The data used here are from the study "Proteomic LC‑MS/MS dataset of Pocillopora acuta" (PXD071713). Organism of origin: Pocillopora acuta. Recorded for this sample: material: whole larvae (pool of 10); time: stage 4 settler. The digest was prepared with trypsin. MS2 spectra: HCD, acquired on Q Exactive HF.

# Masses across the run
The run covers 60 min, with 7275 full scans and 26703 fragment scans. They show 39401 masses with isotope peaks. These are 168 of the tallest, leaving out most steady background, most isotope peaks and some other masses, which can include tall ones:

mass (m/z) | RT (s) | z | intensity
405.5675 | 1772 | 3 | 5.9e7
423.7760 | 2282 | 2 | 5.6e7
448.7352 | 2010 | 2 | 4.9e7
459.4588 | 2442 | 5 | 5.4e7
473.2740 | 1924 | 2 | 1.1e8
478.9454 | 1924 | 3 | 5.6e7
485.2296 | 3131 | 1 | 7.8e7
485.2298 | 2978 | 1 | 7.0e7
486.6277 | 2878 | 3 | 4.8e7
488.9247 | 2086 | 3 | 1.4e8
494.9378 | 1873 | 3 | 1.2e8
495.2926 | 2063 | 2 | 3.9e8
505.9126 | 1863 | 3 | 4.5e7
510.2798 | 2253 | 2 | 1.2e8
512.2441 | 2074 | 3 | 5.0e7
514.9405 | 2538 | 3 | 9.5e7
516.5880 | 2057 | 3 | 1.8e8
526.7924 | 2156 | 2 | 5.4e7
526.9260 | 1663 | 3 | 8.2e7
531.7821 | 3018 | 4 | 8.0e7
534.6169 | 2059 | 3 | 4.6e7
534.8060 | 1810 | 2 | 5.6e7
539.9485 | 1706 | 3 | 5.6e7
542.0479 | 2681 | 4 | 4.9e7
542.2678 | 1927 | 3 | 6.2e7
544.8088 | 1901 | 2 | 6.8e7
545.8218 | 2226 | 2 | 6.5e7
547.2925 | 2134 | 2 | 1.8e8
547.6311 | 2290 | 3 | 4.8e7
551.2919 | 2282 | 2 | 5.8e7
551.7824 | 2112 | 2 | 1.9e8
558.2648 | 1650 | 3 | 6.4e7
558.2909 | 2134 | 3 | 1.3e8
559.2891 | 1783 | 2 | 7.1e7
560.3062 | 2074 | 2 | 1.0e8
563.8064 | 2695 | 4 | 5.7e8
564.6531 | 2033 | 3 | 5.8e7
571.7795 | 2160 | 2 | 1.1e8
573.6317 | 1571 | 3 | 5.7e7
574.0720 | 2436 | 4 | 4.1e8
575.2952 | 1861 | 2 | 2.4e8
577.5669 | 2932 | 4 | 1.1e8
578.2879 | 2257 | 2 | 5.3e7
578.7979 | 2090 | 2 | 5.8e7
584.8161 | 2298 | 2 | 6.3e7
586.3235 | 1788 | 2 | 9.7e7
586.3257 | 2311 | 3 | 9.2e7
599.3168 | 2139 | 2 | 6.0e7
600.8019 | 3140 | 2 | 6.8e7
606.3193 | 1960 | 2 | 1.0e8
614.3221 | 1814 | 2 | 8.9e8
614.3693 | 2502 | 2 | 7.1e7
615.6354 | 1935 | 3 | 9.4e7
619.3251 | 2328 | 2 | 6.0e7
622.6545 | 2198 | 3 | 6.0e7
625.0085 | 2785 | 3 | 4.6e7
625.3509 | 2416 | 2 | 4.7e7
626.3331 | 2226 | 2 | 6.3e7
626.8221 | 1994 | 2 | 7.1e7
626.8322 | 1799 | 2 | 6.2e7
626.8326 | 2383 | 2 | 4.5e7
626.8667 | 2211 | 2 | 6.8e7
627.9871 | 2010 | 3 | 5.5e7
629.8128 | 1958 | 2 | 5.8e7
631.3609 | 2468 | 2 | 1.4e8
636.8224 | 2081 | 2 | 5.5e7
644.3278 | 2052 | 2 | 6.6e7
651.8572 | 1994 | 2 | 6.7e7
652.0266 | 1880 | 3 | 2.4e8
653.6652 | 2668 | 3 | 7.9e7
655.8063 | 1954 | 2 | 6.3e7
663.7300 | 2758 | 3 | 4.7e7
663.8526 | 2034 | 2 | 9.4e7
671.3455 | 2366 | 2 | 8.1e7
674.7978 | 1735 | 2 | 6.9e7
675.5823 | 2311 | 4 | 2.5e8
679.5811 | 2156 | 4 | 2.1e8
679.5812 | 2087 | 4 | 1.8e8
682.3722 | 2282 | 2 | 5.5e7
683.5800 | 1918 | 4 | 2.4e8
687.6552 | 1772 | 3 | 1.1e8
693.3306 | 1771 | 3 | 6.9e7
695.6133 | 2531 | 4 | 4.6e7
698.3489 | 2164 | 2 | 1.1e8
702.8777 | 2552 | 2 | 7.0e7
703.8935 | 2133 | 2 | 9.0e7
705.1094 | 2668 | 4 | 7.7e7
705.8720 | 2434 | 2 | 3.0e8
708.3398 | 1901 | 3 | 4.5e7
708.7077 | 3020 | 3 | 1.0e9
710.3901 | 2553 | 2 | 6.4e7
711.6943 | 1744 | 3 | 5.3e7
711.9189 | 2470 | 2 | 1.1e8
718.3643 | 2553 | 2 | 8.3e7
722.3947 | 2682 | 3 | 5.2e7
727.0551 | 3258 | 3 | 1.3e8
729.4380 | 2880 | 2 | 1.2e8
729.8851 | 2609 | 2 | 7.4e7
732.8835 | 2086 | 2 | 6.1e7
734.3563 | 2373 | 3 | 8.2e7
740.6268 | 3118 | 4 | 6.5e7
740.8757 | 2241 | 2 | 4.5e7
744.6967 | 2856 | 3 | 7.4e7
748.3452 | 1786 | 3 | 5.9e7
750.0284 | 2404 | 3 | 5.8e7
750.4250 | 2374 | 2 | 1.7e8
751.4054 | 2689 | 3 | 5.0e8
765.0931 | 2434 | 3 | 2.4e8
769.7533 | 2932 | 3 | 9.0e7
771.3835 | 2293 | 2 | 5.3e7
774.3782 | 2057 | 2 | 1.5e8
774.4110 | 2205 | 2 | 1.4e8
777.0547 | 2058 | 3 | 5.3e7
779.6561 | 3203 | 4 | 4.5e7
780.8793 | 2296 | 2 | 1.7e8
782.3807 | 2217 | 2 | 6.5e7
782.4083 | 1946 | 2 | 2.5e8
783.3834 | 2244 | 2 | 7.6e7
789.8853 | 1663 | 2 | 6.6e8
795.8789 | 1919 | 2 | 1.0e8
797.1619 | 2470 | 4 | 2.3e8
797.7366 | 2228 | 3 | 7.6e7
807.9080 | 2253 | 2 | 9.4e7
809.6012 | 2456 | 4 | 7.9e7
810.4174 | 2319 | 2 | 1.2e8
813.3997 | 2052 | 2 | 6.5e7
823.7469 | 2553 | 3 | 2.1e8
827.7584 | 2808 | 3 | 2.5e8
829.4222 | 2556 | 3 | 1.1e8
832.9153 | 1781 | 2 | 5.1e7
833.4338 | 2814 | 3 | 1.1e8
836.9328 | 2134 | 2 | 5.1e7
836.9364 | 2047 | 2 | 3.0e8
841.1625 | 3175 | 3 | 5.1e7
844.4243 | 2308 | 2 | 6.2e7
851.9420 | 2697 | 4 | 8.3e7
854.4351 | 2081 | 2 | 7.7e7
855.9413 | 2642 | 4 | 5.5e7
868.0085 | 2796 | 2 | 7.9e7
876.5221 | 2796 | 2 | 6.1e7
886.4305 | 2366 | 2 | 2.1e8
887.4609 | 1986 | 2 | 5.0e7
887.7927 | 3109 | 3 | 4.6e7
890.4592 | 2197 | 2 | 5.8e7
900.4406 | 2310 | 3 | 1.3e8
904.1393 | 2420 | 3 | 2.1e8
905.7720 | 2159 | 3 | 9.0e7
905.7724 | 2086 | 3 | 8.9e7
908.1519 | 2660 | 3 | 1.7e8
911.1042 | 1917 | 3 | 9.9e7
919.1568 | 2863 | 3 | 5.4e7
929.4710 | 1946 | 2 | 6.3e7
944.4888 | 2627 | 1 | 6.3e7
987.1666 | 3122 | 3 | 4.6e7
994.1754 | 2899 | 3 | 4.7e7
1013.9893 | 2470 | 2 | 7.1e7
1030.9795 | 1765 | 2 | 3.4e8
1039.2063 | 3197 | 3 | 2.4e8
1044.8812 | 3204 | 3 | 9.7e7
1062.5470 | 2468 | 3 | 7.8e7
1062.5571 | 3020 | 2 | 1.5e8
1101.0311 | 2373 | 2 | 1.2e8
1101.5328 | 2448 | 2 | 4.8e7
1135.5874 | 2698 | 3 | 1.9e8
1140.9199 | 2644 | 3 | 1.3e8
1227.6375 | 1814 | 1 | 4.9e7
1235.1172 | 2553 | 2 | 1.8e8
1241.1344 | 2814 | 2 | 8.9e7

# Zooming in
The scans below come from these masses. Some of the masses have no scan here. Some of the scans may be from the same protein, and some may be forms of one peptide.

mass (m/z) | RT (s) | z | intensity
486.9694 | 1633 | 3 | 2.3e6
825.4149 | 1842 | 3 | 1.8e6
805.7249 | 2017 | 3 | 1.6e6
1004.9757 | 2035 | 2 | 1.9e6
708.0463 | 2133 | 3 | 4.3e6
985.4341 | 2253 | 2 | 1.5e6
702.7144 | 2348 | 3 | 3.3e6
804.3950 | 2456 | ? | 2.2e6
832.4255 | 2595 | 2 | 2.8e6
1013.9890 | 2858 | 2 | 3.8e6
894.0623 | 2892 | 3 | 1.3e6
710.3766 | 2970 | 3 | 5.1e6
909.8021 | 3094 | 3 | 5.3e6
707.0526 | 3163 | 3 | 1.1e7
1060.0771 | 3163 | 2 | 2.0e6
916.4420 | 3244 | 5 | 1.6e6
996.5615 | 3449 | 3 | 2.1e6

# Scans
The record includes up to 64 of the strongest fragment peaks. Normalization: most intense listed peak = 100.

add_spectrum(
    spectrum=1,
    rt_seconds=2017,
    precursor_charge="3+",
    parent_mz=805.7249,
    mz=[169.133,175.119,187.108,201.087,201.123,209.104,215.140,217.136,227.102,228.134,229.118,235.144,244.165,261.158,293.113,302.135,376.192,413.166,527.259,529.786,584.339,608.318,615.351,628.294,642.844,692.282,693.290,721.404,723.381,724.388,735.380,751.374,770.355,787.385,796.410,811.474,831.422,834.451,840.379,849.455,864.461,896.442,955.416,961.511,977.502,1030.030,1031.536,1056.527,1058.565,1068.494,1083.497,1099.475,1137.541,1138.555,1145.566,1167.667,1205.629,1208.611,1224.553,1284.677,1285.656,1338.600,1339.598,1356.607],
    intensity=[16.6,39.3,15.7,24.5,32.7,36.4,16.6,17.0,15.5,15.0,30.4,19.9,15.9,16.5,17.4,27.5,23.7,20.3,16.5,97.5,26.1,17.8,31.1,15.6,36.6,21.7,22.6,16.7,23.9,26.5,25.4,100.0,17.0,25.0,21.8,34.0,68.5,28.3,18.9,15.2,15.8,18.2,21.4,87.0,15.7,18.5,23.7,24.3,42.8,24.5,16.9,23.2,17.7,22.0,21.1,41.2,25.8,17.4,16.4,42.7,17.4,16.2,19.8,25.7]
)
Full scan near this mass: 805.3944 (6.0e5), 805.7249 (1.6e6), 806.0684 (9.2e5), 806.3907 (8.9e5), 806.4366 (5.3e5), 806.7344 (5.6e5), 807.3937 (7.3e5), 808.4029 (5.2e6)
Assignments: y1 175.119, a2 217.136, y7^2 376.192, y10^2 529.786, y7 751.374, y8 864.461, b8 955.416, y9 961.511, y10 1058.565, b9 1068.494, b11-18 1224.553, b12-18 1338.600, b12-17 1339.598, b12 1356.607
Rank 1: LMDDLHTELSSNPPLPGSYTAR isolated at M+1 - probable

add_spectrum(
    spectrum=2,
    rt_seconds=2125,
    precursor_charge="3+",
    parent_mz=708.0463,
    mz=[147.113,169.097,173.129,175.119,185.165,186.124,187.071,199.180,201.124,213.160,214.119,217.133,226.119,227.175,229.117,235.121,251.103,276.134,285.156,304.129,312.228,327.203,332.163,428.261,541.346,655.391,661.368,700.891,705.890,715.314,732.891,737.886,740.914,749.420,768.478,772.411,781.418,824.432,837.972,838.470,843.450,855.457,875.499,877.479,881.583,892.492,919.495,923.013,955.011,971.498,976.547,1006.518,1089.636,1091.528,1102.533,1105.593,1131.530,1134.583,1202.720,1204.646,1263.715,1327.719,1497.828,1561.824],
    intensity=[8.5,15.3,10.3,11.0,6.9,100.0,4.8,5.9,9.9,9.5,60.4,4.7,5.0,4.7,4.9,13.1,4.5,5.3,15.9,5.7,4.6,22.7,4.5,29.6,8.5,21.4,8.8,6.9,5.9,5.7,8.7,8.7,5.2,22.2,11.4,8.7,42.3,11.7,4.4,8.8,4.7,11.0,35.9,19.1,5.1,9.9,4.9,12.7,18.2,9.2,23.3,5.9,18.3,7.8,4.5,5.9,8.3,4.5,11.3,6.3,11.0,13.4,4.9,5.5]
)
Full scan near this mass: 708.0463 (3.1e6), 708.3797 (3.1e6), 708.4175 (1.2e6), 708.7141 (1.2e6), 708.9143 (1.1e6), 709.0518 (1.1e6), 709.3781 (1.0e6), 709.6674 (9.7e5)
Assignments: y1 175.119, a2 186.124, internal LL-28 199.180, b2 214.119, internal LL 227.175, internal PH 235.121, b3 285.156, y4 428.261, y5 541.346, y6 655.391, y13-64^2 700.891, y13^2 732.891, y14-64^2 749.420, y7 768.478, y14^2 781.418, y16^2 919.495, y17-64^2 923.013, y17^2 955.011, y12-64 1263.715, y12 1327.719, y14-64 1497.828, y14 1561.824
Rank 1: NVAYLPHGQNM[Oxidation]LLNLPVGR - secure

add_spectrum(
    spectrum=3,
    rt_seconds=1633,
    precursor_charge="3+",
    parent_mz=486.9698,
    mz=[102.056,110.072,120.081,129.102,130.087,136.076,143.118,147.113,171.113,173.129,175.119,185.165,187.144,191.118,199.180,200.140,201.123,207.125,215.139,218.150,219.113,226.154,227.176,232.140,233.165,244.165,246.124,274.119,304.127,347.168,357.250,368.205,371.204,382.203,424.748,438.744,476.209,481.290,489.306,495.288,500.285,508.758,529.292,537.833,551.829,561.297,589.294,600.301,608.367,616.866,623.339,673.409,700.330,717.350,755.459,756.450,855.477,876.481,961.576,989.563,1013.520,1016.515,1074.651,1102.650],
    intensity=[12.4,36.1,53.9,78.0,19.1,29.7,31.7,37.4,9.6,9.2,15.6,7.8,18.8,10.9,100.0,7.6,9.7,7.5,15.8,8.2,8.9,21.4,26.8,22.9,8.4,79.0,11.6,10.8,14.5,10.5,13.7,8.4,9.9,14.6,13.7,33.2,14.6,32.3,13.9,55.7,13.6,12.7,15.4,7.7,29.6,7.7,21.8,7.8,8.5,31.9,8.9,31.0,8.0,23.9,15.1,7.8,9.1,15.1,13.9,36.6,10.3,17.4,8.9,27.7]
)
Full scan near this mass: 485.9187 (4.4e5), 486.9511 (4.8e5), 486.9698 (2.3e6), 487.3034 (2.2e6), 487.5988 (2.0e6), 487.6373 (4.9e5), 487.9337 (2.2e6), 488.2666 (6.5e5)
Assignments: immonium H 110.072, immonium F 120.081, y1-18 129.102, y1-17 130.087, y1 147.113, a2 199.180, y2-18 226.154, b2 227.176, y2 244.165, y3 357.250, precursor-17^3 481.290, b8^2 495.288, internal FRPQ 529.292, b9^2 551.829, b10^2 608.367, y10^2 616.866, y11^2 673.409, b6 755.459, a8 961.576, b8 989.563, a9 1074.651, b9 1102.650
Rank 1: ILFRPQPHILPK - secure

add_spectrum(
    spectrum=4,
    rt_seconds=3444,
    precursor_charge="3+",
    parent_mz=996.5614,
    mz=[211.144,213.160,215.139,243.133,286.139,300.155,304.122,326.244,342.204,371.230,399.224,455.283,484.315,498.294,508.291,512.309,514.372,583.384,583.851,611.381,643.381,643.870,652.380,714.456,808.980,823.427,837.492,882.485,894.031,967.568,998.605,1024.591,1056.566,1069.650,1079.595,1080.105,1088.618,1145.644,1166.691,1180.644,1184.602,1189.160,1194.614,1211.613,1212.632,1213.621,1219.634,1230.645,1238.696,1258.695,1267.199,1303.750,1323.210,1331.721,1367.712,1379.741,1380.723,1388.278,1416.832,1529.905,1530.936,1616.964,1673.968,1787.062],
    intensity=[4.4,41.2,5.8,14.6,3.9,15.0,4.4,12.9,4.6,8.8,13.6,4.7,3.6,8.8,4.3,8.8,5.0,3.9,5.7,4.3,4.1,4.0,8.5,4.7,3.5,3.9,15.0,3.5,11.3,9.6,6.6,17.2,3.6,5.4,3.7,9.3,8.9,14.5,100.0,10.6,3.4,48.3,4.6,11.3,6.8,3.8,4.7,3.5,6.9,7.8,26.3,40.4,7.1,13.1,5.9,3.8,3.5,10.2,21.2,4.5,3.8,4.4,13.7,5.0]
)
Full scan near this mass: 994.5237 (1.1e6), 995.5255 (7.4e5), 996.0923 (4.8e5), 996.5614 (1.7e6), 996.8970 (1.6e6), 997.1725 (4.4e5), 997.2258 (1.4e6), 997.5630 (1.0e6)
Assignments: b2 213.160, internal LE-28 215.139, internal LE 243.133, internal EGV 286.139, internal LEG 300.155, b3 326.244, internal VLE 342.204, internal LGSI 371.230, internal VLEG 399.224, b4 455.283, a5 484.315, b5 512.309, y4 514.372, a6 583.384, y11^2 583.851, b6 611.381, y12-18^2 643.381, y12-17^2 643.870, y12^2 652.380, y6 714.456, y15^2 808.980, y16^2 837.492, y17^2 894.031, y18^2 967.568, y9 998.605, y19^2 1024.591, y10 1069.650, y20-17^2 1080.105, y20^2 1088.618, y21^2 1145.644, y11 1166.691, y22-17^2 1180.644, b11-17 1184.602, y22^2 1189.160, y23^2 1238.696, y24-17^2 1258.695, y24^2 1267.199, y12 1303.750, y25-17^2 1323.210, y25^2 1331.721, y26-17^2 1379.741, y26^2 1388.278, y13 1416.832, y14 1529.905, y15 1616.964, y16 1673.968, y17 1787.062
Rank 1: IVLEGVSNQNFLGSIIHPAGNIAELLLR - secure

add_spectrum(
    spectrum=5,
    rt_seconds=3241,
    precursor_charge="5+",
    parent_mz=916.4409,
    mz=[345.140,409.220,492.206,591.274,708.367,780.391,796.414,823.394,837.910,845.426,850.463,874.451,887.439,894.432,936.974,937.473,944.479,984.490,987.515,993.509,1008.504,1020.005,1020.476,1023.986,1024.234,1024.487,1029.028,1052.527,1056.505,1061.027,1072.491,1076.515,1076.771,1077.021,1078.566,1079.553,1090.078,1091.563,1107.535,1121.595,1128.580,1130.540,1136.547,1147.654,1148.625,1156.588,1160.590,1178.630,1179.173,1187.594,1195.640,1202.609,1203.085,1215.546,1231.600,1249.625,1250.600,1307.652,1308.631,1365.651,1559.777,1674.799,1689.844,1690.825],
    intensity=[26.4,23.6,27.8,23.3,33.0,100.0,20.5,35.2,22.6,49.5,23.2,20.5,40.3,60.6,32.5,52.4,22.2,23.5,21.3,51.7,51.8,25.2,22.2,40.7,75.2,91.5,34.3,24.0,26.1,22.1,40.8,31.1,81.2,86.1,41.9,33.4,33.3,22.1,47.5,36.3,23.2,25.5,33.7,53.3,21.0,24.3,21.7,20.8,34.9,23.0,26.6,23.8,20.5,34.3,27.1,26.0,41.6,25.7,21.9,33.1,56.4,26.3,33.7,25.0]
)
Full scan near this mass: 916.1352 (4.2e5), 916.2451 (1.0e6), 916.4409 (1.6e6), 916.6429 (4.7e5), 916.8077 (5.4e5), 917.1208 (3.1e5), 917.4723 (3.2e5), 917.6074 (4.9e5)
Assignments: y3 409.220, y6 708.367, y7 823.394, y15^2 845.426, y23^3 887.439, y8 894.432, y9 993.509, b28^3 1076.515, y11 1250.600, y15 1689.844
Rank 1: LC[Carbamidomethyl]PLPSAFHSFPPQAHEYSM[Oxidation]AFIELPKDVEQVADALDSFR isolated at M+2 - outside chance / LC[Carbamidomethyl]PLPSAFHSFPPQ[Deamidated]AHEYSM[Oxidation]AFIELPKDVEQVADALDSFR isolated at M+1 - outside chance

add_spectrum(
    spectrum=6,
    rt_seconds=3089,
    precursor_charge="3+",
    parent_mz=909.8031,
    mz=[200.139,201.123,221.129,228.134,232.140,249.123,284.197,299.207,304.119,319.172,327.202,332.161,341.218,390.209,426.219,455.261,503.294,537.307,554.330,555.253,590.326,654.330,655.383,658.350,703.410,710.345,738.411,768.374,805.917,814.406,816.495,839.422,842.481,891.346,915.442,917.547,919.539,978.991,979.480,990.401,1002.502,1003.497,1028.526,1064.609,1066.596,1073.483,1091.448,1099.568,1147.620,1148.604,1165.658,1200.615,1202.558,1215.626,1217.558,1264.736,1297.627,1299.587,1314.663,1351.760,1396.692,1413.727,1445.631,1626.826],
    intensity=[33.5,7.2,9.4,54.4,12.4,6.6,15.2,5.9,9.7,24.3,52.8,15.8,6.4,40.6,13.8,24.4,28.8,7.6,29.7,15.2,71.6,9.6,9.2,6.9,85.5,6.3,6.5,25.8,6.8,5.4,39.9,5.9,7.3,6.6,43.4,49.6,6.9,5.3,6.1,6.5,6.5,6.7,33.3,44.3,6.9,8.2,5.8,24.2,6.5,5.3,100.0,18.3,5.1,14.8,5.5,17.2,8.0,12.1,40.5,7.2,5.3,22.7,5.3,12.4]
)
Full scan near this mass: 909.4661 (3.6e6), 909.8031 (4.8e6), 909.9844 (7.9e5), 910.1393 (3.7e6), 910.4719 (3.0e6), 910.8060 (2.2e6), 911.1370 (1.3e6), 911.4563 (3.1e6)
Assignments: b3 284.197, internal GILG 341.218, y4 426.219, y5 555.253, y6 654.330, b7 658.350, y7 768.374, b9 842.481, y8 915.442, y19^2 978.991, b10 1002.502, b10 isotope 1003.497, y9 1028.526, y10 1099.568, y11 1200.615, b13 1215.626, y12-17 1297.627, y12 1314.663, y13-17 1396.692, y13 1413.727, y16 1626.826
Rank 1: LGILGM[Oxidation]GIAC[Carbamidomethyl]VGGVVNTALFNVEGGHR - secure
Likely also present: NLVQVTTTDSSDNSVTFTILSLASGR (3+), giving b2 228.134, y2 232.140, y3 319.172, b3 327.202, y4 390.209, b4 455.261, y5 503.294, b5 554.330, y6 590.326, y7 703.410, y8 816.495, y9 917.547, y10 1064.609, y11 1165.658, y13 1351.760

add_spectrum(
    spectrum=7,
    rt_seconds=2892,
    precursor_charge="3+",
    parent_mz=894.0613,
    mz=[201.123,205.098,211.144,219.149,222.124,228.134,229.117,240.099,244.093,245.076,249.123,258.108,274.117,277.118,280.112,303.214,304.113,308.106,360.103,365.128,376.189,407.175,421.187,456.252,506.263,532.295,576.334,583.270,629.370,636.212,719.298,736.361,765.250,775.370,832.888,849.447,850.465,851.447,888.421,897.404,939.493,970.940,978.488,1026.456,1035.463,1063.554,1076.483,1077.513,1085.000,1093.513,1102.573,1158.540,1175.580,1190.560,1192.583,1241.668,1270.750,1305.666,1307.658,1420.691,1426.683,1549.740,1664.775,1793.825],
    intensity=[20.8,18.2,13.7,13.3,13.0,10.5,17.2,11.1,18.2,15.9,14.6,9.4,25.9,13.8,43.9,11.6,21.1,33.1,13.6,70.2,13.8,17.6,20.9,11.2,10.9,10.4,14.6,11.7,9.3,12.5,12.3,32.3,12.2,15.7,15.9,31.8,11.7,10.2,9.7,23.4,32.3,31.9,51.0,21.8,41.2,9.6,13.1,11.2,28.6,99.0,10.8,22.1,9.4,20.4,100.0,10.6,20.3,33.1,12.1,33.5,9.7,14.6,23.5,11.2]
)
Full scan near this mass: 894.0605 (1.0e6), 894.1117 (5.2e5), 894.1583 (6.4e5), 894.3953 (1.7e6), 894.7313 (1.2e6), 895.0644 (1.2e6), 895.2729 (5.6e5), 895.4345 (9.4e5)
Assignments: internal VE-28 201.123, b2 205.098, internal VE 229.117, internal ED 245.076, internal EF-28 249.123, internal EF 277.118, internal FC[Carbamidomethyl]-28 280.112, y2 303.214, internal FC[Carbamidomethyl] 308.106, internal DED 360.103, b3 365.128, internal FVE 376.189, internal C[Carbamidomethyl]FV 407.175, y4 576.334, y5 736.361, y12^2 775.370, y13^2 832.888, y6 849.447, y14^2 897.404, y15^2 970.940, y7 978.488, y16-18^2 1026.456, y16^2 1035.463, y8-17 1076.483, y17^2 1085.000, y8 1093.513, y18^2 1158.540, y9 1192.583, y10 1305.666, y11 1420.691, y12 1549.740, y13 1664.775, y14 1793.825
Rank 1: GFC[Carbamidomethyl]FVEFEDEDIVDELC[Carbamidomethyl]C[Carbamidomethyl]LKR - secure

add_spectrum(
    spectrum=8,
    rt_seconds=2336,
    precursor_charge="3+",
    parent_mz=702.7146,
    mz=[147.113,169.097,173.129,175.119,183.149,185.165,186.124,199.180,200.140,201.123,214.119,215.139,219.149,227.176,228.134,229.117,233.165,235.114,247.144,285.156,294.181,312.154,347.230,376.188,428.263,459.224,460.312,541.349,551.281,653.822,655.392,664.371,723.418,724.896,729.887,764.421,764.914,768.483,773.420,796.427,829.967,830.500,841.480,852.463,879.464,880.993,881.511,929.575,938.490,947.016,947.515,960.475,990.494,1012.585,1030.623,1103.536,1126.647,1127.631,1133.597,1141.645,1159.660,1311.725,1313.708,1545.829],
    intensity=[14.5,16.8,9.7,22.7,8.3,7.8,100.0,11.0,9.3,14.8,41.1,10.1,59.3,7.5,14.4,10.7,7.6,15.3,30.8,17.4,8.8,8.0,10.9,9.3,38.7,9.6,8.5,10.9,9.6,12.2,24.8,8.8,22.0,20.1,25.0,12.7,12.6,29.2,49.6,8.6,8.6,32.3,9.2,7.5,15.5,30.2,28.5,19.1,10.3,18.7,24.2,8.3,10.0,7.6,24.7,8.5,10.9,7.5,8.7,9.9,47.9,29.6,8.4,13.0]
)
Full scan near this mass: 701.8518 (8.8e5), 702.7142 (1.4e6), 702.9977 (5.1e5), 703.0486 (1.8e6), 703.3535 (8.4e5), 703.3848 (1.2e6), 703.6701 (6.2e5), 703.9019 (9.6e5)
Relative to scan 2, this peptide measures about 16.00 Da lighter. Recurring here: scan 2's b2, b3, y1, y4, y5, y6 and y7. Shifted by that mass, divided by the ion's charge: that scan's y12 to 1311.725, y13^2 to 724.896, y14 to 1545.829, y14^2 to 773.420, y17^2 to 947.016.
Assignments: y1 175.119, a2 186.124, internal LL-28 199.180, internal LN-28 200.140, b2 214.119, internal LL 227.176, internal LN 228.134, b3 285.156, y4 428.263, y5 541.349, y6 655.392, y13^2 724.896, y14-17^2 764.914, y7 768.483, y14^2 773.420, y15^2 829.967, b16-18^2 879.464, y17-17^2 938.490, y17^2 947.016, y17^2 isotope 947.515, y9 1012.585, y10 1126.647, y12 1311.725, y14 1545.829
Rank 1: NVAYLPHGQNMLLNLPVGR - secure
Likely also present: FVETVELQISLK (2+), giving y1 147.113, b2 247.144, y3 347.230, b3 376.188, y4 460.312, y7 830.500, y8 929.575, y9 1030.623, y10 1159.660

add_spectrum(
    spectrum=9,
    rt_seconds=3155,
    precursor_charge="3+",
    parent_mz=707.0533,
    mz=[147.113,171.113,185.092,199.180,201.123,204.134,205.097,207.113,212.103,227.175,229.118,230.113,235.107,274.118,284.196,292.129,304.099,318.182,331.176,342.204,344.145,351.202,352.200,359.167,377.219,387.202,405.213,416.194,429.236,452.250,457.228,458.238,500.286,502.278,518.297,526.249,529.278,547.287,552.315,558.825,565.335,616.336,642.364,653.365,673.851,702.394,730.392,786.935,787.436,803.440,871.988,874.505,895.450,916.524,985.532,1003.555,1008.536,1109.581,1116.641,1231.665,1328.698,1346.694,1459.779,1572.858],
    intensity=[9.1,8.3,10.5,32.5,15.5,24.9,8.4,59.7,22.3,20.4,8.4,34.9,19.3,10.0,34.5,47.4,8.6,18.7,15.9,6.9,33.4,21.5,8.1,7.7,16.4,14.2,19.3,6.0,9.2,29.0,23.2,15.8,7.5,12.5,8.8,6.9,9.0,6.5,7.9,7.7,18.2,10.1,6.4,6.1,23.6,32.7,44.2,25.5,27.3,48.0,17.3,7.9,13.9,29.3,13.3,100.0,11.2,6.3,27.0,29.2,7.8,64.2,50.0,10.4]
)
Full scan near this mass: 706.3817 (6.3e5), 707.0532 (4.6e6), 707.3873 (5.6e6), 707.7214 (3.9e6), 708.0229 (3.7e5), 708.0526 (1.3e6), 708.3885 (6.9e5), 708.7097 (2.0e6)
Assignments: y1 147.113, internal GL 171.113, internal LI-28 199.180, internal IS 201.123, y2 204.134, internal FG 205.097, internal SF-28 207.113, b3-18 212.103, internal LI 227.175, internal LD 229.118, b3 230.113, internal SF 235.107, internal SFG-18 274.118, internal GLI 284.196, internal SFG 292.129, internal FGL 318.182, internal ILD 342.204, internal LDD 344.145, y3 351.202, internal LTH 352.200, internal SFGL 405.213, b5-18 416.194, internal DISL 429.236, y4 452.250, internal ILDD 457.228, y9^2 502.278, b6-18 529.278, b6 547.287, y10^2 558.825, y5 565.335, y11^2 616.336, b7-18 642.364, y12^2 673.851, y6 702.394, y13^2 730.392, y14^2 786.935, y14^2 isotope 787.436, y7 803.440, y16^2 871.988, y8 916.524, y9 1003.555, y10 1116.641, y11 1231.665, y12 1346.694, y13 1459.779, y14 1572.858
Rank 1: AASFGLILDDISLTHLTFGK - secure

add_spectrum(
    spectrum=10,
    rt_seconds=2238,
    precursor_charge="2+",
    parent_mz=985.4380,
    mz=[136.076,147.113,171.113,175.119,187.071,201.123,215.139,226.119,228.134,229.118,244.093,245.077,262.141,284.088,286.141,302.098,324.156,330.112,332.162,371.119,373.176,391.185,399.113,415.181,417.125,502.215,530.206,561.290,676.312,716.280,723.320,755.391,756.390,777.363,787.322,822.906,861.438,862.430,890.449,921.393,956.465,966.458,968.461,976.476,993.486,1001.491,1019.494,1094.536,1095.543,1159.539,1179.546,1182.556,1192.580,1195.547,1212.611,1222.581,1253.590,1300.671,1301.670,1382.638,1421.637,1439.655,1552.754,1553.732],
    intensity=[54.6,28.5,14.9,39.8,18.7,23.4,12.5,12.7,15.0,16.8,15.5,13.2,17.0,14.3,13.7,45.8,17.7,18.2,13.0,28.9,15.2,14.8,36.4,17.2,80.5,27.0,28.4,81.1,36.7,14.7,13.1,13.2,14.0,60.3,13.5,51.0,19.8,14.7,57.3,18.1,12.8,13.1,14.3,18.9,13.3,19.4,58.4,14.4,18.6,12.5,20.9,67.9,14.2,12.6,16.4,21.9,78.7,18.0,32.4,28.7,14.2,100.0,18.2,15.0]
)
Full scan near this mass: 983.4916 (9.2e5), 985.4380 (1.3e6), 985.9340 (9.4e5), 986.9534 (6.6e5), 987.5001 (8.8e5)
Assignments: immonium Y 136.076, y1 175.119, y7 862.430, y8-17 976.476, y8 993.486, y10 1179.546
Rank 1: TYFESYGEMTDC[Carbamidomethyl]VVIR - favoured

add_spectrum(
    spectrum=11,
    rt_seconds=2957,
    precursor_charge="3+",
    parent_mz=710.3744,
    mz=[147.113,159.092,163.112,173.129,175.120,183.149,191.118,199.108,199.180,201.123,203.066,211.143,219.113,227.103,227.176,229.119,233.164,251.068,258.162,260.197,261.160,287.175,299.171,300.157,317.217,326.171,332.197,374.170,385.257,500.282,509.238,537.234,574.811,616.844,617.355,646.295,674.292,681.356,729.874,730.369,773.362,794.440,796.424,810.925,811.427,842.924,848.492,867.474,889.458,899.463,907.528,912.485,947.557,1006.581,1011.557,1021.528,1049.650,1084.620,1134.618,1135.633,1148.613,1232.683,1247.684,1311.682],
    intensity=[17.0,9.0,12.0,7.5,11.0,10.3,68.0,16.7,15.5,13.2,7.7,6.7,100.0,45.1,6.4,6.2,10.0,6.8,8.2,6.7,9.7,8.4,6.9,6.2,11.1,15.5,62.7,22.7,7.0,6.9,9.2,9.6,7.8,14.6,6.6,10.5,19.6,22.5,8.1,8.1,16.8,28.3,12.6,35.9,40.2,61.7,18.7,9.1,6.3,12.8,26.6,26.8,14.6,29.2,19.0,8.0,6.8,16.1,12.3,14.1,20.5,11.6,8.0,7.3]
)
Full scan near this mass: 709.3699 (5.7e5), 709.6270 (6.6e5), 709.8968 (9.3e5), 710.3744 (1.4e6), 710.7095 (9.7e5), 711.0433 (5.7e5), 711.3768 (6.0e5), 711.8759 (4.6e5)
Assignments: y1 147.113, internal LP-28 183.149, a2 191.118, internal PE-28 199.108, internal LL-28 199.180, y4-17^2 201.123, internal LP 211.143, b2 219.113, internal PE 227.103, internal LL 227.176, internal FL-28 233.164, y2 260.197, internal FL 261.160, y3 317.217, b3 332.197, internal PEF 374.170, internal PEFY 537.234, y10^2 574.811, internal PEFYH 674.292, y12^2 729.874, internal PEFYHV 773.362, y14-64^2 810.925, y14-64^2 isotope 811.427, y14^2 842.924, y8-64 848.492, y15^2 899.463, y8 912.485, y9-64 947.557, y9 1011.557, y10-64 1084.620, y10 1148.613, y11-64 1247.684, y11 1311.682
Rank 1: AFLLPEFYHVTVM[Oxidation]FTGIK - secure

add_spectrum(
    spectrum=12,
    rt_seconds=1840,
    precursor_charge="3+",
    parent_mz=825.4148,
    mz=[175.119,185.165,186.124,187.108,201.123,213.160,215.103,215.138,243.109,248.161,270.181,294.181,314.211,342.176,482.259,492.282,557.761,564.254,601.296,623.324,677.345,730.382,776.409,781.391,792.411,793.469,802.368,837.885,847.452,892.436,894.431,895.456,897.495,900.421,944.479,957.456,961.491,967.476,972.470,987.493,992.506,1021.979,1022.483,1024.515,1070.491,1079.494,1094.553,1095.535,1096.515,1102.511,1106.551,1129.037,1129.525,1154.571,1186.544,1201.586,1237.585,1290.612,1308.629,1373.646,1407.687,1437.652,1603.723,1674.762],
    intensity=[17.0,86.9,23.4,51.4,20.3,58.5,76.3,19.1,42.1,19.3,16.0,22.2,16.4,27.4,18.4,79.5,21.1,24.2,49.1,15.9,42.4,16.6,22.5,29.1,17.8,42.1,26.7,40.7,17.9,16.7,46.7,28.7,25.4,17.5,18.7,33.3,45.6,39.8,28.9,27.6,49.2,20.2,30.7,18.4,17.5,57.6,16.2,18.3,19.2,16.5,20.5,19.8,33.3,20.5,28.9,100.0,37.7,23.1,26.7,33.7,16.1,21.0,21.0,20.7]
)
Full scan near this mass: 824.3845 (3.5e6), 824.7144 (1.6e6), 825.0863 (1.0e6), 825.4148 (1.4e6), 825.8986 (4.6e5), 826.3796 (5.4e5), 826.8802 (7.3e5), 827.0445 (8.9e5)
Assignments: a2 185.165, b2 213.160, y2 248.161, internal GVI 270.181, b3 314.211, y4 482.259, y11^2 601.296, y15^2 802.368, y16^2 837.885, y8-18 892.436, y17^2 894.431, y9 967.476, y19^2 972.470, y11 1201.586, y13 1373.646, y15 1603.723, y16 1674.762
Rank 1: LVTSQGVIATEGDPHGDEALSFTK isolated at M+2 - probable

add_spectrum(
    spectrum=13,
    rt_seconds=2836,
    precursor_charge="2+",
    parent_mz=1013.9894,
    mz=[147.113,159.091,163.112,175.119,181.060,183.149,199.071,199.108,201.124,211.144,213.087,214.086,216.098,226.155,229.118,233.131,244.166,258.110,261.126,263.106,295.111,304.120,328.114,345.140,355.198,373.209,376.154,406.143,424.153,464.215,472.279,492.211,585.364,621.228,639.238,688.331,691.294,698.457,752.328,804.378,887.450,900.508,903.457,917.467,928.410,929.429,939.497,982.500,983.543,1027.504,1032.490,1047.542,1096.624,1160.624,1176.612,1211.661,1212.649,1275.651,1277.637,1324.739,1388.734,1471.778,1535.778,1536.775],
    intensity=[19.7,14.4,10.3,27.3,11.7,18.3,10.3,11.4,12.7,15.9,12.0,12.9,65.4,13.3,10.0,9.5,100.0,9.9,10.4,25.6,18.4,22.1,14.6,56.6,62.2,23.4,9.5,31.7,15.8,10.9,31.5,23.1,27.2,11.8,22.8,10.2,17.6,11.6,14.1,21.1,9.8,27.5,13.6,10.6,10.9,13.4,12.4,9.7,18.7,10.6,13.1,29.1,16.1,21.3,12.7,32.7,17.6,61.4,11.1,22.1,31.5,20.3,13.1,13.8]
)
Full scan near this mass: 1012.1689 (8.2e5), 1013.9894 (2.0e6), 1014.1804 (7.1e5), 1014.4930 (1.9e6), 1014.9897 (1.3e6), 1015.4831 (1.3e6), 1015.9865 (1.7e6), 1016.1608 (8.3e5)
Assignments: none
Rank 1: unidentified

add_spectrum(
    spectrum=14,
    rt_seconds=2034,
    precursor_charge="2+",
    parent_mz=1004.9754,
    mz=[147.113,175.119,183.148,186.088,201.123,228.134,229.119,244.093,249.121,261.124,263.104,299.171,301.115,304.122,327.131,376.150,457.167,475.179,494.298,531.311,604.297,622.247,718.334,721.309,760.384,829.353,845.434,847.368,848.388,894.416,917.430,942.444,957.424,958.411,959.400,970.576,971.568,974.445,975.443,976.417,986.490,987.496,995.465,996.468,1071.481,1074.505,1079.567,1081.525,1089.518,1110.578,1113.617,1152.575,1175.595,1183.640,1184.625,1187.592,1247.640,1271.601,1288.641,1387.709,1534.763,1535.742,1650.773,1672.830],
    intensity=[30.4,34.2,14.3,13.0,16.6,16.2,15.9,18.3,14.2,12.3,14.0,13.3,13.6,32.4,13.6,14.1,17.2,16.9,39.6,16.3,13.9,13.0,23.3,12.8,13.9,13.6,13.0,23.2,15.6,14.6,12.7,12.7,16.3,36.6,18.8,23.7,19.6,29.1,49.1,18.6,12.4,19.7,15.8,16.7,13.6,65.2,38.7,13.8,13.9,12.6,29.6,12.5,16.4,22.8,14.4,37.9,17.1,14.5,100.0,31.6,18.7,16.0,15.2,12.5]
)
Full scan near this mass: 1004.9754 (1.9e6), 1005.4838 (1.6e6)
Assignments: y1 147.113, internal GQ 186.088, y2-17 201.123, internal VQ 228.134, internal QD 244.093, internal DF 263.104, internal GQD 301.115, b5-18 457.167, b5 475.179, y6 604.297, b6 622.247, y7 718.334, b7 721.309, y8 847.368, b9-18 917.430, y9-18 957.424, y9-17 958.411, y9 975.443, precursor-17^2 996.468, y10 1074.505, y11 1187.592, y12-17 1271.601, y12 1288.641, y13 1387.709, y14 1534.763
Rank 1: SSGQDFVTLVQENGDDVAK - secure

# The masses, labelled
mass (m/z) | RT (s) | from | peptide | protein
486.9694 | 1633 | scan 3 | ILFRPQPHILPK | Prohibitin (A0A3M6THV7)
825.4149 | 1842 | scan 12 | LVTSQGVIATEGDPHGDEALSFTK isolated at M+2 | Staphylococcal nuclease domain-containing protein 1 (A0A3M6UTC4)
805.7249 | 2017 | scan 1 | LMDDLHTELSSNPPLPGSYTAR isolated at M+1 | Staphylococcal nuclease domain-containing protein 1 (A0A3M6UTC4)
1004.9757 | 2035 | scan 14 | SSGQDFVTLVQENGDDVAK | Staphylococcal nuclease domain-containing protein 1 (A0A3M6UTC4)
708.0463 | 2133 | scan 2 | NVAYLPHGQNM[Oxidation]LLNLPVGR | Prohibitin (A0A3M6THV7)
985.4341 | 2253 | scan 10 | TYFESYGEMTDC[Carbamidomethyl]VVIR (uncertain) | RRM domain-containing protein (A0A3M6V6D8), if the peptide is right
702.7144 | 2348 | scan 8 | NVAYLPHGQNMLLNLPVGR | Prohibitin (A0A3M6THV7)
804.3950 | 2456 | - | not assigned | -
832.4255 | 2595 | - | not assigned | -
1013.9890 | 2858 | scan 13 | not assigned | -
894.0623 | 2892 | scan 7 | GFC[Carbamidomethyl]FVEFEDEDIVDELC[Carbamidomethyl]C[Carbamidomethyl]LKR | RRM domain-containing protein (A0A3M6V6D8)
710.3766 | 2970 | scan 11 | AFLLPEFYHVTVM[Oxidation]FTGIK | Staphylococcal nuclease domain-containing protein 1 (A0A3M6UTC4)
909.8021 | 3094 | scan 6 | LGILGM[Oxidation]GIAC[Carbamidomethyl]VGGVVNTALFNVEGGHR | Prohibitin (A0A3M6THV7)
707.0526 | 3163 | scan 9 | AASFGLILDDISLTHLTFGK | Prohibitin (A0A3M6THV7)
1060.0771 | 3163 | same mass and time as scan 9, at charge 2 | AASFGLILDDISLTHLTFGK | Prohibitin (A0A3M6THV7)
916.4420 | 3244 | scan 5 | LC[Carbamidomethyl]PLPSAFHSFPPQAHEYSM[Oxidation]AFIELPKDVEQVADALDSFR isolated at M+2 (only a guess) | Staphylococcal nuclease domain-containing protein 1 (A0A3M6UTC4), if the peptide is right
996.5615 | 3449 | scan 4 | IVLEGVSNQNFLGSIIHPAGNIAELLLR | Staphylococcal nuclease domain-containing protein 1 (A0A3M6UTC4)

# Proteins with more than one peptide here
- Scans 1, 4, 11, 12 and 14: 5 peptides of Staphylococcal nuclease domain-containing protein 1 (pdam_00009938, A0A3M6UTC4, Pocillopora damicornis). These scans cover residues 198-215, 251-278, 556-579, 700-721 and 822-840 of its 897 residues. Scan 5 may belong here too.
- Scans 2, 3, 6, 8 and 9: 4 peptides of Prohibitin (pdam_00011584, A0A3M6THV7, Pocillopora damicornis). These scans cover residues 9-35, 94-105, 158-177 and 256-274 of its 275 residues.